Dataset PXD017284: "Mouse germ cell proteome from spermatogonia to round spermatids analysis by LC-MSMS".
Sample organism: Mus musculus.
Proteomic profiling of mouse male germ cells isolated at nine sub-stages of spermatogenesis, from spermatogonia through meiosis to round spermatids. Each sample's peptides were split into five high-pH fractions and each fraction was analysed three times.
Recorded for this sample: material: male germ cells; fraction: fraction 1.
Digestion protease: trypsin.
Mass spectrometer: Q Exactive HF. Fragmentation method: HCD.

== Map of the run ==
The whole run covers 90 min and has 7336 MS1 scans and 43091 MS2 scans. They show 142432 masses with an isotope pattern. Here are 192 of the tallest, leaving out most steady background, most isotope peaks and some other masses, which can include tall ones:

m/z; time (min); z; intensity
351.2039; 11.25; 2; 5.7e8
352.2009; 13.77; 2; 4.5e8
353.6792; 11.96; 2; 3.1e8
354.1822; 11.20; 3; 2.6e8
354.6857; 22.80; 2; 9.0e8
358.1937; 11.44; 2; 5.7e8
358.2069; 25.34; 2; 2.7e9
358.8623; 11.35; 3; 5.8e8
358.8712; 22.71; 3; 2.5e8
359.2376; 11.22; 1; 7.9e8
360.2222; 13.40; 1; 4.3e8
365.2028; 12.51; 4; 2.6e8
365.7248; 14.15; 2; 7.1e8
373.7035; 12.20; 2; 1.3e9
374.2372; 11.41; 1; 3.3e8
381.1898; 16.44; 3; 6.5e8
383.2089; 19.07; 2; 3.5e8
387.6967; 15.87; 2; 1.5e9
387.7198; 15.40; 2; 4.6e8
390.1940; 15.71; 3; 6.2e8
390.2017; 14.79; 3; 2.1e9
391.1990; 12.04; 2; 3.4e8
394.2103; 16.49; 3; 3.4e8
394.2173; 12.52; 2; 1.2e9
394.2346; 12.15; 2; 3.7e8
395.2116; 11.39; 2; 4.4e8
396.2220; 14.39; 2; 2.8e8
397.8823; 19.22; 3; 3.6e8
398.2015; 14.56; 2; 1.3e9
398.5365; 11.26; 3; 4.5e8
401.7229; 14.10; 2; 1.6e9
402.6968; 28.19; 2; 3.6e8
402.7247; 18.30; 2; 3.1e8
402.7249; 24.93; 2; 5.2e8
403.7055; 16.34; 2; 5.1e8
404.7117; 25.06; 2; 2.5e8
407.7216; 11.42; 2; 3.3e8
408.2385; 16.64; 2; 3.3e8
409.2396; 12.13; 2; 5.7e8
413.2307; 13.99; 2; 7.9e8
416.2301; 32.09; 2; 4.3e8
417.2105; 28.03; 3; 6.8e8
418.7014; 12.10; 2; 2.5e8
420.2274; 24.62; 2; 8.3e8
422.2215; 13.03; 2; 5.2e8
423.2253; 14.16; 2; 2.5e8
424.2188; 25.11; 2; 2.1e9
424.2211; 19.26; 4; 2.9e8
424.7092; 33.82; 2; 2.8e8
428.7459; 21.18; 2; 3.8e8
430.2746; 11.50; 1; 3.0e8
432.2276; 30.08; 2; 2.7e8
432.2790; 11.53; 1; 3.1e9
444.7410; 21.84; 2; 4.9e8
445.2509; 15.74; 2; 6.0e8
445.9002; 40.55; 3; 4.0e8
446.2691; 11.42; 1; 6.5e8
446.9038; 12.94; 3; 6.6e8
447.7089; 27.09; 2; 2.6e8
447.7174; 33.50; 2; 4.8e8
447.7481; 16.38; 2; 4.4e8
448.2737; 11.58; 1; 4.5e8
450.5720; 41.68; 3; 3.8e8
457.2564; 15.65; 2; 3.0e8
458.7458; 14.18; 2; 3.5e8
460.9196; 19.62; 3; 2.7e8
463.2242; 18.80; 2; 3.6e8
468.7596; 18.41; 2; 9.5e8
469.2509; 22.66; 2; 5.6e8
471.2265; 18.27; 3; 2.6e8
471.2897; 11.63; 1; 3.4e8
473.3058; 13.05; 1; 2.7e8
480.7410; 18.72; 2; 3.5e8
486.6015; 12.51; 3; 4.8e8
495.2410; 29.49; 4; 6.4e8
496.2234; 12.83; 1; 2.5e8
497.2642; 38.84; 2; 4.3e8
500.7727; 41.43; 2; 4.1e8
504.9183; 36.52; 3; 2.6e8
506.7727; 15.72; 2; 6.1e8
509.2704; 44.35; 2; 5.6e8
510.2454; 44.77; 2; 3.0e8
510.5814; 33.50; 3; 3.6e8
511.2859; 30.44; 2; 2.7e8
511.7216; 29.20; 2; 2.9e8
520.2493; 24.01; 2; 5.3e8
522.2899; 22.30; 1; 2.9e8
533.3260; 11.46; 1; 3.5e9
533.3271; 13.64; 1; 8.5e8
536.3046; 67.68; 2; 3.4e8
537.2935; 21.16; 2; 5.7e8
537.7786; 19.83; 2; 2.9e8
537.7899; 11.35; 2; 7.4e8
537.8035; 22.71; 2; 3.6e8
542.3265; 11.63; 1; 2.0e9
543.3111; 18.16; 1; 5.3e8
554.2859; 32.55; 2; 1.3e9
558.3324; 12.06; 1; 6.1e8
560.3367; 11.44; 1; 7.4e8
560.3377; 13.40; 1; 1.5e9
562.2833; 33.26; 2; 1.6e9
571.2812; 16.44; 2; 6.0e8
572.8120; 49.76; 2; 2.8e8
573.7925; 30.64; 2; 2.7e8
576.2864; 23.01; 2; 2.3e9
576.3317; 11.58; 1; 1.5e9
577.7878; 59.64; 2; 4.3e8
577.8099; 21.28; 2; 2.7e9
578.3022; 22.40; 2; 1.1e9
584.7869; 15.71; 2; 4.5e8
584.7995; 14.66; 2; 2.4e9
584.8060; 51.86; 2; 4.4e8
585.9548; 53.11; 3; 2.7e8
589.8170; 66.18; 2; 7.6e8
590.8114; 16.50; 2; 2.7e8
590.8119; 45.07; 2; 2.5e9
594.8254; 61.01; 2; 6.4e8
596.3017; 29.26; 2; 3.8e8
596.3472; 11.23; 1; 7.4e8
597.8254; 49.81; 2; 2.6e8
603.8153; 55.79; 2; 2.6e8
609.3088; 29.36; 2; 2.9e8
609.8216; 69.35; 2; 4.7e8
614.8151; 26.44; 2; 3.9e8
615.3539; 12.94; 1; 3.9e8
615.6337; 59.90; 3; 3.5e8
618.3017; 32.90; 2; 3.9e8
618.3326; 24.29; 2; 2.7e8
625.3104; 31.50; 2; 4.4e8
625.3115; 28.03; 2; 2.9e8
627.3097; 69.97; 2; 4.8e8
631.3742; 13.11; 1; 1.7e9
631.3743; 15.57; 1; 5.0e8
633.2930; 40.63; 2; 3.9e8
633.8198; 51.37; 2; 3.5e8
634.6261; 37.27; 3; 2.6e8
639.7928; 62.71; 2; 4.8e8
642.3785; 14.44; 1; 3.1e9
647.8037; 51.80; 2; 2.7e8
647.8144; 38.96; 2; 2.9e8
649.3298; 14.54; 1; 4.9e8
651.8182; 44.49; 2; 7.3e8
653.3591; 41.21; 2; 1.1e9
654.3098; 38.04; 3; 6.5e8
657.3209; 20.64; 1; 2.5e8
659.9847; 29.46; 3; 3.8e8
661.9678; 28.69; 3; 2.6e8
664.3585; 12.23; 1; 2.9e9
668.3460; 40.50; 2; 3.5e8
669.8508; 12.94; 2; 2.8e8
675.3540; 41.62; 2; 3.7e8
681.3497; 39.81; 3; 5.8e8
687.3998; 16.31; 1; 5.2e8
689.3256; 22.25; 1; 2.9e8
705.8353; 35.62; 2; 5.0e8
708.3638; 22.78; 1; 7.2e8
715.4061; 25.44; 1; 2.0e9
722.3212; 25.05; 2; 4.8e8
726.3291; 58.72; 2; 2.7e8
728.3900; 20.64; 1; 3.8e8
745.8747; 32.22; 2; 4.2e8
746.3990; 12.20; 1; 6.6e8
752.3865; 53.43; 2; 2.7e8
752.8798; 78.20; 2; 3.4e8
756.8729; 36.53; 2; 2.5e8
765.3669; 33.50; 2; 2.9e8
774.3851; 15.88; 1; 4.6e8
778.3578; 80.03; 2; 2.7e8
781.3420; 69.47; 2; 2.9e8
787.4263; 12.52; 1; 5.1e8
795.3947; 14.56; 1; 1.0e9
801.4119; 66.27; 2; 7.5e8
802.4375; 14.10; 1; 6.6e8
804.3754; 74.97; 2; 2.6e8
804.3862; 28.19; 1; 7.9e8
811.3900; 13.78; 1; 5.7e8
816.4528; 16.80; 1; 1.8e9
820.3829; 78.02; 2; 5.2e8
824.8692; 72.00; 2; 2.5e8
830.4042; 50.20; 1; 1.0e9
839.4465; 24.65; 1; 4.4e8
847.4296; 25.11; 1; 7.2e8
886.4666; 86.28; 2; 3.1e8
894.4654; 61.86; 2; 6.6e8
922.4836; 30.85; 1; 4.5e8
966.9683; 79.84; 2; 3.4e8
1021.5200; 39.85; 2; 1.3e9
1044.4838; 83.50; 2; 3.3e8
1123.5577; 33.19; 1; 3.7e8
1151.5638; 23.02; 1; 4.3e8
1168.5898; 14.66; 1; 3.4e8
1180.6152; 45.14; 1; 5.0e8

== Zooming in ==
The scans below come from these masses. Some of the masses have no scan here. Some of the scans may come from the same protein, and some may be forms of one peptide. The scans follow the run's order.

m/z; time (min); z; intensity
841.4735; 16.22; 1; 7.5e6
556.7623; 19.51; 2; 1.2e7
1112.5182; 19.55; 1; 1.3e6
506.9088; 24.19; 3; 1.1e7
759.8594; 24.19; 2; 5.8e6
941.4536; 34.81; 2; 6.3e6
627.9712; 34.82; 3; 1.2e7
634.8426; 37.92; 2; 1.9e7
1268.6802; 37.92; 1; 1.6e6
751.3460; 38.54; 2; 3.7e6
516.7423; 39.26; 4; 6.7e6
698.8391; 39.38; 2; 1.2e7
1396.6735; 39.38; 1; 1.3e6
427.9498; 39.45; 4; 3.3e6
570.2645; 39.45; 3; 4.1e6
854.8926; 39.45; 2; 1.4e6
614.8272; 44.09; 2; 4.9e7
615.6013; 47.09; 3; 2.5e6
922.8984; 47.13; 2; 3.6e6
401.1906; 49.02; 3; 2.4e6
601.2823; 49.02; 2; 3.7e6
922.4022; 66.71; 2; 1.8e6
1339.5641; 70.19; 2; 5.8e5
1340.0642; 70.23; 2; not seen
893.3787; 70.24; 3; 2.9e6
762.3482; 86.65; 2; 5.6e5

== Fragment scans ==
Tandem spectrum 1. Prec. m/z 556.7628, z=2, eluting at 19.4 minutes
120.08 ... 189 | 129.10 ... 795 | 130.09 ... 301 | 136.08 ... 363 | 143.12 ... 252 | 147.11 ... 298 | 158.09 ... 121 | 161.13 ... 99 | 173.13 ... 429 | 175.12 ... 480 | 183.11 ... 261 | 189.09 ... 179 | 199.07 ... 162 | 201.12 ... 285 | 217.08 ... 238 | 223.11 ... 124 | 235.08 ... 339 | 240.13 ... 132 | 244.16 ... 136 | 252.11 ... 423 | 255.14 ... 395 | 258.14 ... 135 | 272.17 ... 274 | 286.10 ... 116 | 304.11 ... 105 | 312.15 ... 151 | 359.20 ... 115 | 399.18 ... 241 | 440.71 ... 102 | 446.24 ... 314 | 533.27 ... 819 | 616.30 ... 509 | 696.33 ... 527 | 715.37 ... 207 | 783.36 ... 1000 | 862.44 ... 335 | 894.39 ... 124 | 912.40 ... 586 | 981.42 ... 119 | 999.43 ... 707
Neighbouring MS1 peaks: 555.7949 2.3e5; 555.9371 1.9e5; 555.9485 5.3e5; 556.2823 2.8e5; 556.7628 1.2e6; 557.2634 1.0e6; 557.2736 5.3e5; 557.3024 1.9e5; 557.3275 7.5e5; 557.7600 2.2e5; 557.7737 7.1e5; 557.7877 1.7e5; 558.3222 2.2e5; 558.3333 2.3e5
Fragment ions: y1 = 175.12; y2 = 272.17; y3 = 359.20; y4 = 446.24; y5 = 533.27; y6 = 696.33; y7 = 783.36; y8 = 912.40; y9 = 999.43; b2 = 201.12; y1-NH3 = 158.09; y2-NH3 = 255.14; y8-H2O = 894.39; y9-H2O = 981.42; b2-H2O = 183.11; b3-H2O = 312.15; a2 = 173.13; internal SE-CO = 189.09; internal SE-H2O = 199.07; internal SE = 217.08; internal SES-H2O = 286.10; internal SES = 304.11; imm. Y = 136.08
ID: LSESYSSSPR
Posterior probability: 0.99
Could also be: -
Source protein: Testis expressed gene 16 (Tex16, F6Z198)

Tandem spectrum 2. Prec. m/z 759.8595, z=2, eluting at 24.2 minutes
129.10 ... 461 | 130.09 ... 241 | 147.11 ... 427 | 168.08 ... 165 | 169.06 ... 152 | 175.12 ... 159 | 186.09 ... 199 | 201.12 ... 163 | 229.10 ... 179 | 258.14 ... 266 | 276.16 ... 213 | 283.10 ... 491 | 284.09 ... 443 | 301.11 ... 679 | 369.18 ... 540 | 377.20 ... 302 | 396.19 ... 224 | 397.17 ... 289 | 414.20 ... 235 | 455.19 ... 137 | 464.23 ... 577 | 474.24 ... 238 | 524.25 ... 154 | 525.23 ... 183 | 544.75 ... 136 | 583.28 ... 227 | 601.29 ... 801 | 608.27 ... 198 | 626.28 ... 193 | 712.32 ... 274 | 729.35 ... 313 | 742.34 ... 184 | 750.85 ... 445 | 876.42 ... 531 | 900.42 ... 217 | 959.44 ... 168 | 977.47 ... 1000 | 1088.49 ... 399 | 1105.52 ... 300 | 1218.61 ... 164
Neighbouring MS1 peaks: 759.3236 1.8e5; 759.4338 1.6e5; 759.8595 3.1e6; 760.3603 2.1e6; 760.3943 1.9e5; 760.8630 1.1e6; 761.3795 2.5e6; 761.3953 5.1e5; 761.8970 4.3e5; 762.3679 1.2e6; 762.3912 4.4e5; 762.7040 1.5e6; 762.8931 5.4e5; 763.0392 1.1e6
Fragment ions: y1 = 147.11; y2 = 276.16; y3 = 377.20; y4 = 464.23; y5 = 601.29; y6 = 729.35; y7 = 876.42; y8 = 977.47; y9 = 1105.52; y10 = 1218.61; b2 = 186.09; b3 = 301.11; b4 = 414.20; y1-H2O = 129.10; y1-NH3 = 130.09; y2-H2O = 258.14; y5-H2O = 583.28; y6-NH3 = 712.32; y9-NH3 = 1088.49; y9-NH3++ = 544.75; b2-H2O = 168.08; b2-NH3 = 169.06; b3-H2O = 283.10; b3-NH3 = 284.09; b4-H2O = 396.19; b4-NH3 = 397.17; b5-H2O = 524.25; b5-NH3 = 525.23; b6-NH3 = 626.28; b8-H2O = 900.42; prec-H2O++ = 750.85; internal HSTE = 455.19
ID: QGDLQTFQHSTEK
Posterior probability: 0.99
Could also be: -
Source protein: Testis expressed gene 16 (Tex16, F6Z198)

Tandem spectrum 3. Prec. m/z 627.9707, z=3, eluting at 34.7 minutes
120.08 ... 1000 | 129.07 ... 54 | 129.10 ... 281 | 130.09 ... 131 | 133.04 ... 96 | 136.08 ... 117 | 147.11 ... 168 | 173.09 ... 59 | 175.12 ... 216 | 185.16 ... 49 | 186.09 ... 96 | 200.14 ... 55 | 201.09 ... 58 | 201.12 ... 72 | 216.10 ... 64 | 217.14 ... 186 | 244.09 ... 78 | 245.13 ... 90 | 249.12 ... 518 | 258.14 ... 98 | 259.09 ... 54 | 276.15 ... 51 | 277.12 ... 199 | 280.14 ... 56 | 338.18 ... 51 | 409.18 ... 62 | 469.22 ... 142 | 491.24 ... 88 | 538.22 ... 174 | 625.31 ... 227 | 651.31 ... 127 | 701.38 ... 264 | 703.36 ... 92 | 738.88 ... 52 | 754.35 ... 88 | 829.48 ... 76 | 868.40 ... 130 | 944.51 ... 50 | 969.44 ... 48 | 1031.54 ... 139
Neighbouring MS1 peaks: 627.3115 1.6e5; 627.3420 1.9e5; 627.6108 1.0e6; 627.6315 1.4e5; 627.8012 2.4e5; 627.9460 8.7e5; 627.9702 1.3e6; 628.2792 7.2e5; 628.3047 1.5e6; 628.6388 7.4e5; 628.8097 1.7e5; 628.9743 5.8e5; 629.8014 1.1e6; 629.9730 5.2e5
Fragment ions: y1 = 147.11; y2 = 276.15; y4 = 491.24; y6 = 701.38; y7 = 829.48; y8 = 944.51; y9 = 1031.54; y13++ = 703.36; y14++ = 738.88; b2 = 277.12; b16++ = 868.40; y1-H2O = 129.10; y1-NH3 = 130.09; y2-H2O = 258.14; a2 = 249.12; internal EA-CO = 173.09; internal EA = 201.09; internal SL = 201.12; internal SQ = 216.10; internal EE = 259.09; imm. F = 120.08
ID: FEEASSSLSDKPLSQEK
Posterior probability: 0.99
Could also be: -
Source protein: Testis expressed gene 16 (Tex16, F6Z198)

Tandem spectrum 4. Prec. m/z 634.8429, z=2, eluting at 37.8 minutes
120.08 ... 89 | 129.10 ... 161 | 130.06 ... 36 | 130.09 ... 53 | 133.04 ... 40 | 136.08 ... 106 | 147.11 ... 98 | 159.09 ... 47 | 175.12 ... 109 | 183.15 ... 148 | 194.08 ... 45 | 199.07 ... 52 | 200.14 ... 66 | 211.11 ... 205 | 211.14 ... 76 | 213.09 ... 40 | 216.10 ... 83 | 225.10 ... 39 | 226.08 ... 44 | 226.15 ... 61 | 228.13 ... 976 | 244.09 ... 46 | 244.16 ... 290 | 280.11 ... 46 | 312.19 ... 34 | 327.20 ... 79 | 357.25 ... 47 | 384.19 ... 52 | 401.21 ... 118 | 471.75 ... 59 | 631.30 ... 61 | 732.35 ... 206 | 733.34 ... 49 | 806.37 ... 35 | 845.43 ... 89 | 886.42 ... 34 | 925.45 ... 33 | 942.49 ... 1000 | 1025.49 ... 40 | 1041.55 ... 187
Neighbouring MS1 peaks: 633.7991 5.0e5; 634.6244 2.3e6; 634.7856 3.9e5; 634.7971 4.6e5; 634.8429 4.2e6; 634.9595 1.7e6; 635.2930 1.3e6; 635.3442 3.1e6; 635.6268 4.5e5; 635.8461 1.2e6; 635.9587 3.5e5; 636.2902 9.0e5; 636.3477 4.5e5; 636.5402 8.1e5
Fragment ions: y1 = 175.12; y3 = 401.21; y5 = 631.30; y6 = 732.35; y7 = 845.43; y8 = 942.49; y8++ = 471.75; y9 = 1041.55; b2 = 228.13; b3 = 327.20; y3-NH3 = 384.19; y8-NH3 = 925.45; b2-NH3 = 211.11; a2 = 200.14; internal PI-CO = 183.15; internal PI = 211.14; internal PIT = 312.19
ID: VQVPITTEPER
Posterior probability: 0.99
Could also be: -
Source protein: Testis expressed gene 16 (Tex16, F6Z198)

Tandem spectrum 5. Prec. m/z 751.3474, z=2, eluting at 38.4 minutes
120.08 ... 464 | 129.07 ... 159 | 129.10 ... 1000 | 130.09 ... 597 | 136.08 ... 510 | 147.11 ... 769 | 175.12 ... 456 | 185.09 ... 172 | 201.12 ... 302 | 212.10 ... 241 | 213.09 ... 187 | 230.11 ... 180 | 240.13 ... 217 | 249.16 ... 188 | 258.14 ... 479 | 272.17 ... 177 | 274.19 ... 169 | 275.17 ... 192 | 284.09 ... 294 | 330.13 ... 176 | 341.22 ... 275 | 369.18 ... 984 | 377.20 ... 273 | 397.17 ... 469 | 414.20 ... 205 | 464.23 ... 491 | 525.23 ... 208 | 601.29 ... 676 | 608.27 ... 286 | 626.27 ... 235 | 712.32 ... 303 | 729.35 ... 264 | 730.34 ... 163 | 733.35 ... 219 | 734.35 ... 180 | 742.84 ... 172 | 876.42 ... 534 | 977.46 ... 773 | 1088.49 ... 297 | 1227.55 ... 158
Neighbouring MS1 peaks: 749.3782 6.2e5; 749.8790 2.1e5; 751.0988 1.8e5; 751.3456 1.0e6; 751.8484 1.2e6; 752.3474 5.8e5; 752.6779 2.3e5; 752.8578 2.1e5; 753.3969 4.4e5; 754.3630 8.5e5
Compared with scan 2, the neutral mass is about 17.02 Da lighter. Recurring here: that scan's y1, y3, y4, y5, y6, y7 and y8. Shifted by that mass: that scan's b3 to 284.09, b4 to 397.17.
Fragment ions: y1 = 147.11; y3 = 377.20; y4 = 464.23; y5 = 601.29; y6 = 729.35; y7 = 876.42; y8 = 977.46; b3 = 284.09; b4 = 397.17; b5 = 525.23; b6 = 626.27; y1-H2O = 129.10; y1-NH3 = 130.09; y2-H2O = 258.14; y6-NH3 = 712.32; y9-NH3 = 1088.49; b6-H2O = 608.27; a4 = 369.18; prec-NH3++ = 742.84; internal QT-H2O = 212.10; internal QT = 230.11; internal GDLQ = 414.20; imm. F = 120.08
ID: (pyro)-QGDLQTFQHSTEK
Posterior probability: 0.99
Could also be: -
Source protein: Testis expressed gene 16 (Tex16, F6Z198)

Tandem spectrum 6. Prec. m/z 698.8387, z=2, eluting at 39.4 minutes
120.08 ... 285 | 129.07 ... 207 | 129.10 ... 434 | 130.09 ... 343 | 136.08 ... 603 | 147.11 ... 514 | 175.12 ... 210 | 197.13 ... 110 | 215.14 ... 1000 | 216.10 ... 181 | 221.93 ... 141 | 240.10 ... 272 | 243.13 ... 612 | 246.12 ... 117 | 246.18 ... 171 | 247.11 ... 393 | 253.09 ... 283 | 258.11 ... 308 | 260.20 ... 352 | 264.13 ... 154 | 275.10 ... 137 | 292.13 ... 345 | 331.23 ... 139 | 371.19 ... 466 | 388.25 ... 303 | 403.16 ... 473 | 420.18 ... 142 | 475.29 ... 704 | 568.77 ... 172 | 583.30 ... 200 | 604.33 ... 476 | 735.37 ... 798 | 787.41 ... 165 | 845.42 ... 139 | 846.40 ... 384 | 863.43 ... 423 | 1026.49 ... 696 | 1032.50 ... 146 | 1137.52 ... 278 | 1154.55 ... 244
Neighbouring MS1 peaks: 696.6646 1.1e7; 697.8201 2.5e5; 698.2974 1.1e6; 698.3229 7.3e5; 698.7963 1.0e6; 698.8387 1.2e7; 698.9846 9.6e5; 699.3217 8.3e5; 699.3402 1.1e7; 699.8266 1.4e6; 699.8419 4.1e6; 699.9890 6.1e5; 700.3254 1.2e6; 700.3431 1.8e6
Fragment ions: y1 = 147.11; y2 = 260.20; y3 = 331.23; y4 = 388.25; y5 = 475.29; y6 = 604.33; y7 = 735.37; y8 = 863.43; y9 = 1026.49; y10 = 1154.55; b2 = 243.13; b3 = 371.19; y1-H2O = 129.10; y1-NH3 = 130.09; y8-H2O = 845.42; y8-NH3 = 846.40; y10-NH3 = 1137.52; a2 = 215.14; internal GA = 129.07; internal SGA = 216.10; internal EQ-H2O = 240.10; internal EQ = 258.11; internal QY-CO = 264.13; internal QY = 292.13; internal QYQ = 420.18; imm. Y = 136.08
ID: IEQYQMESGALK
Posterior probability: 0.99
Could also be: -
Source protein: Testis expressed gene 16 (Tex16, F6Z198)

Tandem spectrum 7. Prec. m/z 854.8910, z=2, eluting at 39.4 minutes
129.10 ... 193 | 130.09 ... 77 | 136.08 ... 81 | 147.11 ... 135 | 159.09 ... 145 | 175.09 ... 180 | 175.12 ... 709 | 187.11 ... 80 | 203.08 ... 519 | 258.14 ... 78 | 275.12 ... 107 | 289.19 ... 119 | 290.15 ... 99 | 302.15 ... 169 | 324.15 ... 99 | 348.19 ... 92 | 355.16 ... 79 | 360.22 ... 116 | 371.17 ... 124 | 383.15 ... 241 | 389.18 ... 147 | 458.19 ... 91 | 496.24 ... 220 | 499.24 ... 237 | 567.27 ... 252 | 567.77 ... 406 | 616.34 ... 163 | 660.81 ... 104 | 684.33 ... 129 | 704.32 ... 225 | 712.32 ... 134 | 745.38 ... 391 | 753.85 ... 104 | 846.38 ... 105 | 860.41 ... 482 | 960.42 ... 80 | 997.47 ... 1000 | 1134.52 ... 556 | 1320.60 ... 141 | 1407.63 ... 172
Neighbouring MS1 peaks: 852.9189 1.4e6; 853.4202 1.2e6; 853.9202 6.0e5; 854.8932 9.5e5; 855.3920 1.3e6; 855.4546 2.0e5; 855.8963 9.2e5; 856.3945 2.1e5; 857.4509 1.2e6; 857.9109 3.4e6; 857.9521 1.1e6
Fragment ions: y1 = 175.12; y2 = 290.15; y5 = 616.34; y6 = 745.38; y7 = 860.41; y8 = 997.47; y8++ = 499.24; y9 = 1134.52; y9++ = 567.77; y10++ = 660.81; y11 = 1407.63; y11++ = 704.32; y12++ = 753.85; b2 = 203.08; b3 = 302.15; b4 = 389.18; b6 = 712.32; b4-H2O = 371.17; a2 = 175.09; a6 = 684.33; prec-NH3++ = 846.38; internal VS = 187.11; internal AVS = 258.14; internal HH = 275.12; internal WH = 324.15; imm. W = 159.09
ID: MAVSWHHDENLVDR
Posterior probability: 0.99
Could also be: -
Source protein: Alpha-ketoglutarate-dependent dioxygenase FTO (Fto, Q8BGW1)

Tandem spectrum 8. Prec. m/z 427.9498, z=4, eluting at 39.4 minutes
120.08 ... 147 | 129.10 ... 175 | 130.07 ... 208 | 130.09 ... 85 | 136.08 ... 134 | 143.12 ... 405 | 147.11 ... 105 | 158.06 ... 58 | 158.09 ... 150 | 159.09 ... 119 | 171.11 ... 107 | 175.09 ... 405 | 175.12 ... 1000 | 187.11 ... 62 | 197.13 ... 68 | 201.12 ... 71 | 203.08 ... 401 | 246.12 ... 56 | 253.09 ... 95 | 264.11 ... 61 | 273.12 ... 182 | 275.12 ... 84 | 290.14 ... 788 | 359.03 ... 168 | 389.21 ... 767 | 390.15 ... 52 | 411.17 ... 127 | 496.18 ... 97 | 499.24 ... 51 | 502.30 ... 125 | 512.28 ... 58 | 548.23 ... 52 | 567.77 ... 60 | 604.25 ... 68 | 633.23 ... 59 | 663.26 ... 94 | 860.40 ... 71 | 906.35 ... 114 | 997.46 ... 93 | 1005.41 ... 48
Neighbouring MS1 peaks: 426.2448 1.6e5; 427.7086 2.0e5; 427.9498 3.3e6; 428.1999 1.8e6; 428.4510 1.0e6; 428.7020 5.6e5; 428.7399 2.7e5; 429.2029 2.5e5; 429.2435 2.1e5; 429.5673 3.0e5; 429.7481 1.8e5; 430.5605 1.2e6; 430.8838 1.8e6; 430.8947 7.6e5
The same neutral mass as scan 7, at another charge and at about the same time. Shared peaks include that scan's b2, y1, y2, y7, y8, y8++ and y9++.
Fragment ions: y1 = 175.12; y2 = 290.14; y3 = 389.21; y4 = 502.30; y7 = 860.40; y8 = 997.46; y8++ = 499.24; y9++ = 567.77; b2 = 203.08; b10++ = 604.25; y1-NH3 = 158.09; y2-NH3 = 273.12; a2 = 175.09; internal AV-CO = 143.12; internal AV = 171.11; internal VS = 187.11; internal HD = 253.09; internal HH = 275.12; internal HHD = 390.15; internal SWH = 411.17; internal HDEN = 496.18; internal SWHH = 548.23; imm. W = 159.09
ID: MAVSWHHDENLVDR
Posterior probability: 0.99
Could also be: -
Source protein: Alpha-ketoglutarate-dependent dioxygenase FTO (Fto, Q8BGW1)

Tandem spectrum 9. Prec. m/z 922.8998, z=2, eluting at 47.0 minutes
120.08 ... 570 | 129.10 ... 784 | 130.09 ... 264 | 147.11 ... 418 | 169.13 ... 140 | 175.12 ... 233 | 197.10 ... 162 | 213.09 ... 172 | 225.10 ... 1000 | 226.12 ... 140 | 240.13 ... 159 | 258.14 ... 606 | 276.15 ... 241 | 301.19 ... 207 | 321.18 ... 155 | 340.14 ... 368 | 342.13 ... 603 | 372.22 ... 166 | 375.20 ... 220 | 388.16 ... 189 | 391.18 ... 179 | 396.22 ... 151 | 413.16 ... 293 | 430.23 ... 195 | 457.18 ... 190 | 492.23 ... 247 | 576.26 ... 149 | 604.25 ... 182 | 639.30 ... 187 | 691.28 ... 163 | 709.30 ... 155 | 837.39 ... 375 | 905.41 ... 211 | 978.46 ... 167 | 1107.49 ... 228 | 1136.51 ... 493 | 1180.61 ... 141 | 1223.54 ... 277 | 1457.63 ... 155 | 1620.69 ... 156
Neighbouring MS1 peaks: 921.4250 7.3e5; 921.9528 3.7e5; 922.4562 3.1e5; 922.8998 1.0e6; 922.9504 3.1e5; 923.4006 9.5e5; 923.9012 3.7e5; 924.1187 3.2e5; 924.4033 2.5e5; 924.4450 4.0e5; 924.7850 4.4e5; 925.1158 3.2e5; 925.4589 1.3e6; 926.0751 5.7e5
Fragment ions: y1 = 147.11; y2 = 276.15; y3 = 391.18; y4 = 492.23; y5 = 639.30; y7 = 837.39; y10 = 1136.51; y11 = 1223.54; y13 = 1457.63; y14 = 1620.69; b2 = 225.10; b3 = 388.16; b6 = 709.30; y1-H2O = 129.10; y1-NH3 = 130.09; y2-H2O = 258.14; b4-H2O = 457.18; b5-H2O = 604.25; b6-H2O = 691.28; a2 = 197.10; internal PD = 213.09; imm. F = 120.08
ID: HSYSFSPDSPTFTDEK
Posterior probability: 0.99
Could also be: -
Source protein: Testis expressed gene 16 (Tex16, F6Z198)

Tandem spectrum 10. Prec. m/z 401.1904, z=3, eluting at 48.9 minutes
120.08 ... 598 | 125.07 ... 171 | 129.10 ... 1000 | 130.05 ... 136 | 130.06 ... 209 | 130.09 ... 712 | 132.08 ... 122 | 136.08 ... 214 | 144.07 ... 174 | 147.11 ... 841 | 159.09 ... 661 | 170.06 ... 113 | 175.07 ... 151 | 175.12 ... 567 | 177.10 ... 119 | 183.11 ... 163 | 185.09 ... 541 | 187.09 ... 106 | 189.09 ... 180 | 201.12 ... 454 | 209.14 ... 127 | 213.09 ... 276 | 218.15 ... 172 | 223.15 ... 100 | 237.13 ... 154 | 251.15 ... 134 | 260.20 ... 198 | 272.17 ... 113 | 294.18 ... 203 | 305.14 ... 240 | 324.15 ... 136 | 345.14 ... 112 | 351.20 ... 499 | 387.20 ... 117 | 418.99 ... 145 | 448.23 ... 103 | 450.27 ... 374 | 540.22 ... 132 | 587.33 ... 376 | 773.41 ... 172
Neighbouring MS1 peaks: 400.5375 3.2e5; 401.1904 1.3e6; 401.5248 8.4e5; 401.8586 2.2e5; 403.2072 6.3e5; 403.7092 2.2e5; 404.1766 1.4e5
Fragment ions: y1 = 147.11; y2 = 294.18; y3 = 351.20; y4 = 450.27; y5 = 587.33; y6 = 773.41; y6++ = 387.20; b2 = 213.09; y1-H2O = 129.10; y1-NH3 = 130.09; a2 = 185.09; internal HV-CO = 209.14; internal HV = 237.13; internal WH = 324.15; internal DTWH = 540.22; imm. F = 120.08; imm. W = 159.09
ID: DPDTWHVGFK
Posterior probability: 0.99
Could also be: -
Source protein: Alpha-ketoglutarate-dependent dioxygenase FTO (Fto, Q8BGW1)

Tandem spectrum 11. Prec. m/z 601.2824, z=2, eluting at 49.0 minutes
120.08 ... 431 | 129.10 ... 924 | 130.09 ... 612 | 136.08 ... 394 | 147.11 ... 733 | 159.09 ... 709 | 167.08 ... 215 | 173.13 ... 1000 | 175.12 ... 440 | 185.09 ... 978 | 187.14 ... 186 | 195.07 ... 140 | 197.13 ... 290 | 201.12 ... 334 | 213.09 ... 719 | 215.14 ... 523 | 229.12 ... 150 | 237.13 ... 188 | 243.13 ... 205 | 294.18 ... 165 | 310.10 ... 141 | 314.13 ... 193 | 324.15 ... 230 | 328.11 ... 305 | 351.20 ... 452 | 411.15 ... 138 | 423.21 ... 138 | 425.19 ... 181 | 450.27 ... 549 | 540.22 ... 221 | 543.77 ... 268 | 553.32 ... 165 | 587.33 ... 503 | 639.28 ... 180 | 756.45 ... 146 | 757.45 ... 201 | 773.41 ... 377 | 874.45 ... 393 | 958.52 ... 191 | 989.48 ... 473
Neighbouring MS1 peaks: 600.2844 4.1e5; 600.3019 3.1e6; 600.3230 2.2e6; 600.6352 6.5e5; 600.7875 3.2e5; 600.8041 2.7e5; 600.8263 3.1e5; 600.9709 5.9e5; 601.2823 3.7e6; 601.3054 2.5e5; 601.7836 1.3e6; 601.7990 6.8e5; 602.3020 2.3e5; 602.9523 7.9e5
Same neutral mass as scan 10, at another charge and at about the same time. Recurring here: scan 10's b2, y1, y2, y3, y4, y5 and y6.
Fragment ions: y1 = 147.11; y2 = 294.18; y3 = 351.20; y4 = 450.27; y5 = 587.33; y6 = 773.41; y7 = 874.45; y8 = 989.48; y9++ = 543.77; b2 = 213.09; b3 = 328.11; y1-H2O = 129.10; y1-NH3 = 130.09; b2-H2O = 195.07; b3-H2O = 310.10; b4-H2O = 411.15; a2 = 185.09; internal HV = 237.13; internal PDT = 314.13; internal WH = 324.15; internal WHV = 423.21; internal TWH = 425.19; internal DTWH = 540.22; imm. F = 120.08; imm. W = 159.09
ID: DPDTWHVGFK
Posterior probability: 0.99
Could also be: -
Source protein: Alpha-ketoglutarate-dependent dioxygenase FTO (Fto, Q8BGW1)

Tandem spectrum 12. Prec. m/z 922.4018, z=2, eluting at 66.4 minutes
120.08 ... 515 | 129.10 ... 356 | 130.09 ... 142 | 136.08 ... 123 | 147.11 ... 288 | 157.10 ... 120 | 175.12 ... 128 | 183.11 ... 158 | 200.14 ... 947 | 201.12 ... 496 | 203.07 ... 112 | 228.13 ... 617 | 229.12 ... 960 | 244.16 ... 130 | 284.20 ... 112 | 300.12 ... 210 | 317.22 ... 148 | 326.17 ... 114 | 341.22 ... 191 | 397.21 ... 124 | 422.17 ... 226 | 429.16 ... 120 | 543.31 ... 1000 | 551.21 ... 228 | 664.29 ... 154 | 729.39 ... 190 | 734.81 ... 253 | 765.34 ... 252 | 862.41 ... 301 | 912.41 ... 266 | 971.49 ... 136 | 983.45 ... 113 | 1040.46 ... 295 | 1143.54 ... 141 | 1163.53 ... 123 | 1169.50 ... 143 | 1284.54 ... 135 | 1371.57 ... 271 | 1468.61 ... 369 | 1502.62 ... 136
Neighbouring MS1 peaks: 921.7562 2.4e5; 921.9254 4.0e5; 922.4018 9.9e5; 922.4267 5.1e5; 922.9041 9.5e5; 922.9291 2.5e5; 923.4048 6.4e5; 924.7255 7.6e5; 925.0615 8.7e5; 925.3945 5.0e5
Fragment ions: y1 = 147.11; y3 = 422.17; y4 = 551.21; y5 = 664.29; y6 = 765.34; y7 = 912.41; y8 = 983.45; y9 = 1040.46; y10 = 1169.50; y11 = 1284.54; y12 = 1371.57; y13 = 1468.61; y13++ = 734.81; b2 = 229.12; y1-H2O = 129.10; y1-NH3 = 130.09; a2 = 201.12; internal SD = 203.07; internal PSD = 300.12; imm. F = 120.08
ID: VEFPSDEGAFTLEC(cam)DK
Posterior probability: 0.99
Could also be: -
Source protein: Testis expressed gene 16 (Tex16, F6Z198)

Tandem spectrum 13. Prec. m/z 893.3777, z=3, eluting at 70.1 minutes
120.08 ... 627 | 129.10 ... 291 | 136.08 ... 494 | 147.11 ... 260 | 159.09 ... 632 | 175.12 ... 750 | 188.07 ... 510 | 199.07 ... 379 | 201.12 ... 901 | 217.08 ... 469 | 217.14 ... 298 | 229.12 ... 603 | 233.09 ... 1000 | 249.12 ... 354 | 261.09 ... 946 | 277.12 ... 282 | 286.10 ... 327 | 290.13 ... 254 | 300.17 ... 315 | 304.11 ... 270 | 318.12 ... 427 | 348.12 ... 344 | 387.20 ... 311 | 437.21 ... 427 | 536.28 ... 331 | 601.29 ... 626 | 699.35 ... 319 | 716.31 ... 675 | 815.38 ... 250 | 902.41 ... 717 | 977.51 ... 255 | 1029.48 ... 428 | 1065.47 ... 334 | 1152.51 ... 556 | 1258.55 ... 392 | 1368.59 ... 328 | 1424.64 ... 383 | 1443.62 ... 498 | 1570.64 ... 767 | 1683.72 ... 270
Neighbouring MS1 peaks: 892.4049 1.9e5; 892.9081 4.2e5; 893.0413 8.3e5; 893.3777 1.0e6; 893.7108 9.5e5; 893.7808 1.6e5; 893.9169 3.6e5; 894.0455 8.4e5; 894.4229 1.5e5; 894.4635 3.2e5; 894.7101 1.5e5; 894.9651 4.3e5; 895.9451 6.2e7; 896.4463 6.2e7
Fragment ions: y1 = 147.11; y5 = 601.29; y6 = 716.31; y7 = 815.38; y8 = 902.41; y9 = 1065.47; y10 = 1152.51; y12 = 1368.59; y14 = 1570.64; y15 = 1683.72; b2 = 261.09; b3 = 348.12; y1-H2O = 129.10; y4-NH3++ = 249.12; a2 = 233.09; internal ES-H2O = 199.07; internal SL = 201.12; internal ES = 217.08; internal SES-H2O = 286.10; internal LW = 300.17; internal SES = 304.11; internal WM = 318.12; internal SLW = 387.20; imm. Y = 136.08; imm. W = 159.09
ID: MESESLWMISDSESYSVDSHTEK as its M+1 isotope
Posterior probability: 0.99
Could also be: -
Source protein: Testis expressed gene 16 (Tex16, F6Z198)

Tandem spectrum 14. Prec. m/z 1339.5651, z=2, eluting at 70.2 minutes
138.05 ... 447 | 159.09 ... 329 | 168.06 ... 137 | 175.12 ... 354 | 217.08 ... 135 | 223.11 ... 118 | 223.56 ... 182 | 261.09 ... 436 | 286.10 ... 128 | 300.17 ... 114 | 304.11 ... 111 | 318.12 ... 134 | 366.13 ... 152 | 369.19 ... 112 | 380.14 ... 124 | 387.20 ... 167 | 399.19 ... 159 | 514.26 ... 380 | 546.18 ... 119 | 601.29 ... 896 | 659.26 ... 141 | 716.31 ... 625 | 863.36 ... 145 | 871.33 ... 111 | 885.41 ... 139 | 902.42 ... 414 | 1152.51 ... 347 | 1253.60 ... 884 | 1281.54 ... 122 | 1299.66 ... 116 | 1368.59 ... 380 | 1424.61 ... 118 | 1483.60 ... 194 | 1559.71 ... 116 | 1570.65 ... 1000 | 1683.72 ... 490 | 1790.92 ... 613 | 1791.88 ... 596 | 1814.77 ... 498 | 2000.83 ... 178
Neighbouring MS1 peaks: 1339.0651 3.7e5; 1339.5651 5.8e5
Fragment ions: y4 = 514.26; y5 = 601.29; y6 = 716.31; y8 = 902.42; y10 = 1152.51; y11 = 1281.54; y12 = 1368.59; y13 = 1483.60; y14 = 1570.65; y15 = 1683.72; y16 = 1814.77; y17 = 2000.83; b2 = 261.09; b7 = 863.36; b5-H2O = 546.18; b6-H2O = 659.26; internal ES = 217.08; internal SES-H2O = 286.10; internal LW = 300.17; internal SES = 304.11; internal WM = 318.12; internal SLW-H2O = 369.19; internal ESY = 380.14; internal SLW = 387.20; imm. W = 159.09
ID: MESESLWMISDSESYSVDSHTEK as its M+1 isotope
Posterior probability: 0.99
Could also be: -
Source protein: Testis expressed gene 16 (Tex16, F6Z198)

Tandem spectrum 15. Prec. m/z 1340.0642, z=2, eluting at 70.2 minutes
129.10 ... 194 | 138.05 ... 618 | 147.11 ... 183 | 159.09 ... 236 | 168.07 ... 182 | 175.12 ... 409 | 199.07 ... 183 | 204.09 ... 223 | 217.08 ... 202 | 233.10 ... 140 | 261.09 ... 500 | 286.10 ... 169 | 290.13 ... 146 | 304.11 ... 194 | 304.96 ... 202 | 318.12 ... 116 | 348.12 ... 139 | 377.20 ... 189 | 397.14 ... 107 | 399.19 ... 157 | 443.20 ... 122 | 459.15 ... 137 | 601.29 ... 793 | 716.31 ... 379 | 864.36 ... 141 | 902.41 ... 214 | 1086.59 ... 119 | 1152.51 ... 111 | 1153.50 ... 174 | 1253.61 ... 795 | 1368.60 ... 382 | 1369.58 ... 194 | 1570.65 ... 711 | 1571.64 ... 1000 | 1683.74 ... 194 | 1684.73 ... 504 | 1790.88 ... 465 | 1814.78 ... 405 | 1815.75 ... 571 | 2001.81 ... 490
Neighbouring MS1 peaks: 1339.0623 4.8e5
Fragment ions: y1 = 147.11; y3 = 377.20; y5 = 601.29; y6 = 716.31; y8 = 902.41; y10 = 1152.51; y12 = 1368.60; y14 = 1570.65; y15 = 1683.74; y16 = 1814.78; b2 = 261.09; b3 = 348.12; y1-H2O = 129.10; b4-H2O = 459.15; a2 = 233.10; internal SES-H2O = 286.10; internal SES = 304.11; imm. W = 159.09; y14 M+1 = 1571.64
ID: MESESLWMISDSESYSVDSHTEK as its M+2 isotope
Posterior probability: 0.99
Could also be: -
Source protein: Testis expressed gene 16 (Tex16, F6Z198)

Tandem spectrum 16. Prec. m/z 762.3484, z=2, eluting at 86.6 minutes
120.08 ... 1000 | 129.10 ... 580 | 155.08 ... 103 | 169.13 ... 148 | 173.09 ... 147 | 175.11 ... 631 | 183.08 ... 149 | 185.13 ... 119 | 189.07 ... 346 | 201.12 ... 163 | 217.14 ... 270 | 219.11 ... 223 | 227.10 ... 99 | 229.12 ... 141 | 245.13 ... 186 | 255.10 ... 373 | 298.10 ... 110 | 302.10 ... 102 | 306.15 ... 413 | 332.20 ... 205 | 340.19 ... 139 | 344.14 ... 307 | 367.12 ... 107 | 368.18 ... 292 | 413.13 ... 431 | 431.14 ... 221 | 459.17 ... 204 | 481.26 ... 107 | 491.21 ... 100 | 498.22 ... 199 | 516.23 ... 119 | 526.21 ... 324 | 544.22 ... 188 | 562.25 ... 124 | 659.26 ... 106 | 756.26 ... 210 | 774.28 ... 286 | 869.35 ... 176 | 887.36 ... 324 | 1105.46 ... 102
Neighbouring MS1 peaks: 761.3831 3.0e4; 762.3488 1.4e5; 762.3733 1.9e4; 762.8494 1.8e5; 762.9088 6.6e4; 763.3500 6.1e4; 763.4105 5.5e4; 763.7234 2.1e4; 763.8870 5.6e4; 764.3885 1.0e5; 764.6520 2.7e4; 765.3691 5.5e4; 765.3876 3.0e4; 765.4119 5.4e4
Fragment ions: y2 = 175.11; y3 = 306.15; b4 = 431.14; b5 = 544.22; b7 = 774.28; b8 = 887.36; b10 = 1105.46; b2-H2O = 183.08; b3-H2O = 298.10; b4-H2O = 413.13; b5-H2O = 526.21; b7-H2O = 756.26; b8-H2O = 869.35; a2 = 173.09; internal AL = 185.13; internal MG = 189.07; internal DI-CO = 201.12; internal LM-CO = 217.14; internal FA = 219.11; internal DI = 229.12; internal LM = 245.13; internal ADD = 302.10; internal IFA = 332.20; internal DDI = 344.14; internal DDID = 459.17; internal DDIF = 491.21; imm. F = 120.08
ID: EADDIDDIFALMGV
Posterior probability: 0.99
Could also be: -
Source protein: Nucleolus and neural progenitor protein (Nepro, Q8R2U2)

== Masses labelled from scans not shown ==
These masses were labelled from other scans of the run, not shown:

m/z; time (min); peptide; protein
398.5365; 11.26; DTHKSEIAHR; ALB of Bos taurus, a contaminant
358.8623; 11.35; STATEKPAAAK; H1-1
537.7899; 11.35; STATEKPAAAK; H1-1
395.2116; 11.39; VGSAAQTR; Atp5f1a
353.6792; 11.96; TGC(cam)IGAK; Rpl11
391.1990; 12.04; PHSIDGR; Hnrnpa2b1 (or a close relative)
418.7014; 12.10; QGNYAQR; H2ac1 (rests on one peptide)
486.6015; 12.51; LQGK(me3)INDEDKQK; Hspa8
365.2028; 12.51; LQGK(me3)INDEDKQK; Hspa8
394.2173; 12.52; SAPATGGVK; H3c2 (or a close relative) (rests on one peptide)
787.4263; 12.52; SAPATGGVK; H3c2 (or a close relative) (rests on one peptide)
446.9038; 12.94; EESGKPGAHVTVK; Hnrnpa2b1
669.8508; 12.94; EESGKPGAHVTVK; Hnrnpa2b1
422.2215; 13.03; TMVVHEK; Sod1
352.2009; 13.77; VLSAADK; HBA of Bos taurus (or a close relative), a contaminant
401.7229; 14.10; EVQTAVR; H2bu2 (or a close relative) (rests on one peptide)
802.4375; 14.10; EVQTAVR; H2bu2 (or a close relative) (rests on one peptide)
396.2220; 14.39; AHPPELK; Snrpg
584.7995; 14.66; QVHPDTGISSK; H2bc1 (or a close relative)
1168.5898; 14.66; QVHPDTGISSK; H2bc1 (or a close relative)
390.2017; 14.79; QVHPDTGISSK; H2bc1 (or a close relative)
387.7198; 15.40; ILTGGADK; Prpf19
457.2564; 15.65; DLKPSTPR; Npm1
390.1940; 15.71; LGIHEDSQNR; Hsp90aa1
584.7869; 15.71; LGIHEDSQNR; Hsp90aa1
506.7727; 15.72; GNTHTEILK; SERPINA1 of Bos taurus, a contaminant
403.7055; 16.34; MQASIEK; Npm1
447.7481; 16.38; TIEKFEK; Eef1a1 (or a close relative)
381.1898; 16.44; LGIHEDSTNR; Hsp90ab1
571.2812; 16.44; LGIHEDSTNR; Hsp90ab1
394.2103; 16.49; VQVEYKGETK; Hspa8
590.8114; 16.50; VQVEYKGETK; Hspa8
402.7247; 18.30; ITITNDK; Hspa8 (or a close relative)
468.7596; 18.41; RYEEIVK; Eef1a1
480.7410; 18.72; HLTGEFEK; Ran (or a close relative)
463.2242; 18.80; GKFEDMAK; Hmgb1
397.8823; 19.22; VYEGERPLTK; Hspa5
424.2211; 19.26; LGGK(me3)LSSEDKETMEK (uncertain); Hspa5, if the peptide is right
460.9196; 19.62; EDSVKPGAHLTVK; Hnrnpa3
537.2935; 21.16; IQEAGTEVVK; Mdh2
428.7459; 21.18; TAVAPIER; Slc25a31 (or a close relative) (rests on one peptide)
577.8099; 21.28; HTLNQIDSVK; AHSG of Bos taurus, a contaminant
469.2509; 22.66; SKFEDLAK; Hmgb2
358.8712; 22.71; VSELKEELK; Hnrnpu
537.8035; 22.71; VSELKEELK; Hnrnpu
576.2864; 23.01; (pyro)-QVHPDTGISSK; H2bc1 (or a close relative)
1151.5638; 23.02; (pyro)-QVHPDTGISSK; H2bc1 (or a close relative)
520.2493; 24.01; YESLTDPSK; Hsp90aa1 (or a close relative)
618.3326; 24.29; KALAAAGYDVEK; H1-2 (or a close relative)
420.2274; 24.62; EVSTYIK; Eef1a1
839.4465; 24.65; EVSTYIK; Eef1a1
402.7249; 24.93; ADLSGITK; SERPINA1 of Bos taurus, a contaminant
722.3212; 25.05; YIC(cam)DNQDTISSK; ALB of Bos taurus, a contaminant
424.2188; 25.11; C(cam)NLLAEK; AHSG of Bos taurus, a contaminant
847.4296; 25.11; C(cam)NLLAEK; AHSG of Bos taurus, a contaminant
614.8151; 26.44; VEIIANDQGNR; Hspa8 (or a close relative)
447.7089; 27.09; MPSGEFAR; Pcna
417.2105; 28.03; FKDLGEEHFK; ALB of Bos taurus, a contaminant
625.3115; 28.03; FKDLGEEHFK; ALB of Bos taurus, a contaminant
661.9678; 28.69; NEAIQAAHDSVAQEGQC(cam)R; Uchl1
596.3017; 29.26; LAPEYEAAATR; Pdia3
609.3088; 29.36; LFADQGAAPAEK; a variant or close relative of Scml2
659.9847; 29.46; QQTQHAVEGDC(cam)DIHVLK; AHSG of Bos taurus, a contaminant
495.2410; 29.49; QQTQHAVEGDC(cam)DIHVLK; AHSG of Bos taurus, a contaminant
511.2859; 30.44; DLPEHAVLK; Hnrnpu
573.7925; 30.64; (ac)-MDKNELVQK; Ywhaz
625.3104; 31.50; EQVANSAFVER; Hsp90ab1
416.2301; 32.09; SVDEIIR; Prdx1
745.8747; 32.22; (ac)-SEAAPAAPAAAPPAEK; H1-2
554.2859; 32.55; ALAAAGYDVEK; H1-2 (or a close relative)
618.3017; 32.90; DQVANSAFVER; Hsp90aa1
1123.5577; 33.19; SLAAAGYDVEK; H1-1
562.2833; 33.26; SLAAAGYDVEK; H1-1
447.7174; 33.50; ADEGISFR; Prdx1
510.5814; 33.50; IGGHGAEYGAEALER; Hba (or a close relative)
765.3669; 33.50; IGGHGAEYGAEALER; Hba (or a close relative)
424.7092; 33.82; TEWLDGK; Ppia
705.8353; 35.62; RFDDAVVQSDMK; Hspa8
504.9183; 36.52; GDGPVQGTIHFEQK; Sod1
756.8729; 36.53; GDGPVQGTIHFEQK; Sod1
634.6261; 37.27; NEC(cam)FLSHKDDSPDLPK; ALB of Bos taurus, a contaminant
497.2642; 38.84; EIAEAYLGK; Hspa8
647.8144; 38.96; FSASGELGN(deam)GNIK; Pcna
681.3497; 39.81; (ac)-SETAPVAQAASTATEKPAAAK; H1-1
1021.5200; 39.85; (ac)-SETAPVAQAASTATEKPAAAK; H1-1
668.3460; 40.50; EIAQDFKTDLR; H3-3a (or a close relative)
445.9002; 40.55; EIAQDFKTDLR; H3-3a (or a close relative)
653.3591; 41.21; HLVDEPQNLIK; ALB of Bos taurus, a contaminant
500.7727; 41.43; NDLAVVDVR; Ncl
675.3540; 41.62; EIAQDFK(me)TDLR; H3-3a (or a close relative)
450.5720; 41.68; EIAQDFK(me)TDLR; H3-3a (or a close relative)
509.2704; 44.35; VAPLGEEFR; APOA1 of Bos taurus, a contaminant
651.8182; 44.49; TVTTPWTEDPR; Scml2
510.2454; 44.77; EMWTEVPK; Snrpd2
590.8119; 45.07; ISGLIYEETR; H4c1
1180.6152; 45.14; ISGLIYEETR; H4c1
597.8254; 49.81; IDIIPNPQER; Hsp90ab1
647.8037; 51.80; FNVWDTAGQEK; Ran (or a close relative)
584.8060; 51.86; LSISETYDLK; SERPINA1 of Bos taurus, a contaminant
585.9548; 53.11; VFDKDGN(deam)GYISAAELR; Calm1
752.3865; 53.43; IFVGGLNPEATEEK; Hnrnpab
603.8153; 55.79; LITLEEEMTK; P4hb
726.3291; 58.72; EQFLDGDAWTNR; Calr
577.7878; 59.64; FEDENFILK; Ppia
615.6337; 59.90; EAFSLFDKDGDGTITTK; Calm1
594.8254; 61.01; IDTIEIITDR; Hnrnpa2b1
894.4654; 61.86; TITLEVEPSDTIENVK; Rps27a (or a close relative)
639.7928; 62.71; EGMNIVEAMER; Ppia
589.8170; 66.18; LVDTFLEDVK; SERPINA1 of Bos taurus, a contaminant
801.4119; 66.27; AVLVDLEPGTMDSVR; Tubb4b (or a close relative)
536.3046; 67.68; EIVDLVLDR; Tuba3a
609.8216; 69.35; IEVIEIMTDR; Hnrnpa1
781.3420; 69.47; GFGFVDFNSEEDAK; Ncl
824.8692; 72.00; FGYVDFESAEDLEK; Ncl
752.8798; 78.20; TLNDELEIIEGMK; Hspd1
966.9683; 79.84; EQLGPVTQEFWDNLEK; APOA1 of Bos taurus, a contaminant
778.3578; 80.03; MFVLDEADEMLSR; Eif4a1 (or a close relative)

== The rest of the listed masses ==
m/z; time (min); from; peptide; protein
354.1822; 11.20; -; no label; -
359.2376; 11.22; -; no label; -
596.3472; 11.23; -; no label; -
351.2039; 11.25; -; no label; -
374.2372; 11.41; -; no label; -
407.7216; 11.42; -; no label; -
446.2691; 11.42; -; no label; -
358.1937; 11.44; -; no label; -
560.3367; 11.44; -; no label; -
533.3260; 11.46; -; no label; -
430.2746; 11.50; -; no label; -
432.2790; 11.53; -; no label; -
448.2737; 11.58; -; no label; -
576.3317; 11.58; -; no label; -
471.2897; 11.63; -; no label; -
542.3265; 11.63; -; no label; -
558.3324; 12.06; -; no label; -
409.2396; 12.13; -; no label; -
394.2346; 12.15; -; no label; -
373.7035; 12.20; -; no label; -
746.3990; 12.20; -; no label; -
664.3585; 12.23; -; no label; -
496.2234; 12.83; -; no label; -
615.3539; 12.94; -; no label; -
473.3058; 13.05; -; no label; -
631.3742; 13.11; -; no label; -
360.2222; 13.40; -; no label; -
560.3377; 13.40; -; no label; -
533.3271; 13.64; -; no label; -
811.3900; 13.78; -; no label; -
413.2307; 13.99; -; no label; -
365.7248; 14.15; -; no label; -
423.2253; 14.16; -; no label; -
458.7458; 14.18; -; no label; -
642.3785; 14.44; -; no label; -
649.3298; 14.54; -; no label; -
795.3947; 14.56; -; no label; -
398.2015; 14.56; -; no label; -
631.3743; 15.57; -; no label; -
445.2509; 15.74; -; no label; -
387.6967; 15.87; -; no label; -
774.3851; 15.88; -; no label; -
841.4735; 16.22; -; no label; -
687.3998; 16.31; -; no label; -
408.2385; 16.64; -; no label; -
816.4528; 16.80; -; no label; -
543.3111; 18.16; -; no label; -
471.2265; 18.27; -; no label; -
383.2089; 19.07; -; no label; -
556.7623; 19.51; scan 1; LSESYSSSPR; Tex16
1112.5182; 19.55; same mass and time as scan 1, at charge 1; LSESYSSSPR; Tex16
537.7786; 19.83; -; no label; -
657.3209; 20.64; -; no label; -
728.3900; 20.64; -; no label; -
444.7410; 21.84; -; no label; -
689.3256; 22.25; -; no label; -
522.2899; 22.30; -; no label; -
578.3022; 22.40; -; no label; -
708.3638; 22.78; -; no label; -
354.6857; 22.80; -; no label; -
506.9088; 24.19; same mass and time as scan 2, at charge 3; QGDLQTFQHSTEK; Tex16
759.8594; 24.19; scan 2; QGDLQTFQHSTEK; Tex16
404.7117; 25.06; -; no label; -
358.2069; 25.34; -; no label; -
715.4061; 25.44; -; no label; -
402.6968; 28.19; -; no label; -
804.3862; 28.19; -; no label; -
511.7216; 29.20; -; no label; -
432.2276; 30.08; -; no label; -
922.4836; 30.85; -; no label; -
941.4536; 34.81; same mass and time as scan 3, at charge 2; FEEASSSLSDKPLSQEK; Tex16
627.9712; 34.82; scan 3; FEEASSSLSDKPLSQEK; Tex16
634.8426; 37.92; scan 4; VQVPITTEPER; Tex16
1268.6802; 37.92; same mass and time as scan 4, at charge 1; VQVPITTEPER; Tex16
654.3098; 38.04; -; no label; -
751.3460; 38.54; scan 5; (pyro)-QGDLQTFQHSTEK; Tex16
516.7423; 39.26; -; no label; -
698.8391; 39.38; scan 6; IEQYQMESGALK; Tex16
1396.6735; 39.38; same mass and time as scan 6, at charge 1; IEQYQMESGALK; Tex16
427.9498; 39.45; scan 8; MAVSWHHDENLVDR; Fto
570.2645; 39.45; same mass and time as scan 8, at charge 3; MAVSWHHDENLVDR; Fto
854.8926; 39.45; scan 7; MAVSWHHDENLVDR; Fto
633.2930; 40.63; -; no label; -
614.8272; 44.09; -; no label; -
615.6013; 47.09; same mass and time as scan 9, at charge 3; HSYSFSPDSPTFTDEK; Tex16
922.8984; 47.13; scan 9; HSYSFSPDSPTFTDEK; Tex16
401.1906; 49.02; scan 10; DPDTWHVGFK; Fto
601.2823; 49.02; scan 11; DPDTWHVGFK; Fto
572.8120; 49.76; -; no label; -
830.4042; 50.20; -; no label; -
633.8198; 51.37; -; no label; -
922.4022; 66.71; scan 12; VEFPSDEGAFTLEC(cam)DK; Tex16
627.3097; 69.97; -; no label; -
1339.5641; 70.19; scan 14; MESESLWMISDSESYSVDSHTEK as its M+1 isotope; Tex16
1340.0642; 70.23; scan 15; MESESLWMISDSESYSVDSHTEK as its M+2 isotope; Tex16
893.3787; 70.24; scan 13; MESESLWMISDSESYSVDSHTEK as its M+1 isotope; Tex16
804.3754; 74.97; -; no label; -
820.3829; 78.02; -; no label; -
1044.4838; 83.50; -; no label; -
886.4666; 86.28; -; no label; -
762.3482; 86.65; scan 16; EADDIDDIFALMGV; Nepro

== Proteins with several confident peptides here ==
- Scans 1, 2, 3, 4, 5, 6, 9, 12, 13, 14 and 15: 8 peptides of Testis expressed gene 16 (Tex16, F6Z198). These scans cover residues 46-56, 99-124, 243-254, 304-326, 485-497, 626-642 and 647-662 of its 1435 residues.
- Scans 7, 8, 10 and 11: 2 peptides of Alpha-ketoglutarate-dependent dioxygenase FTO (Fto, Q8BGW1). These scans cover residues 223-236 and 263-272 of its 502 residues.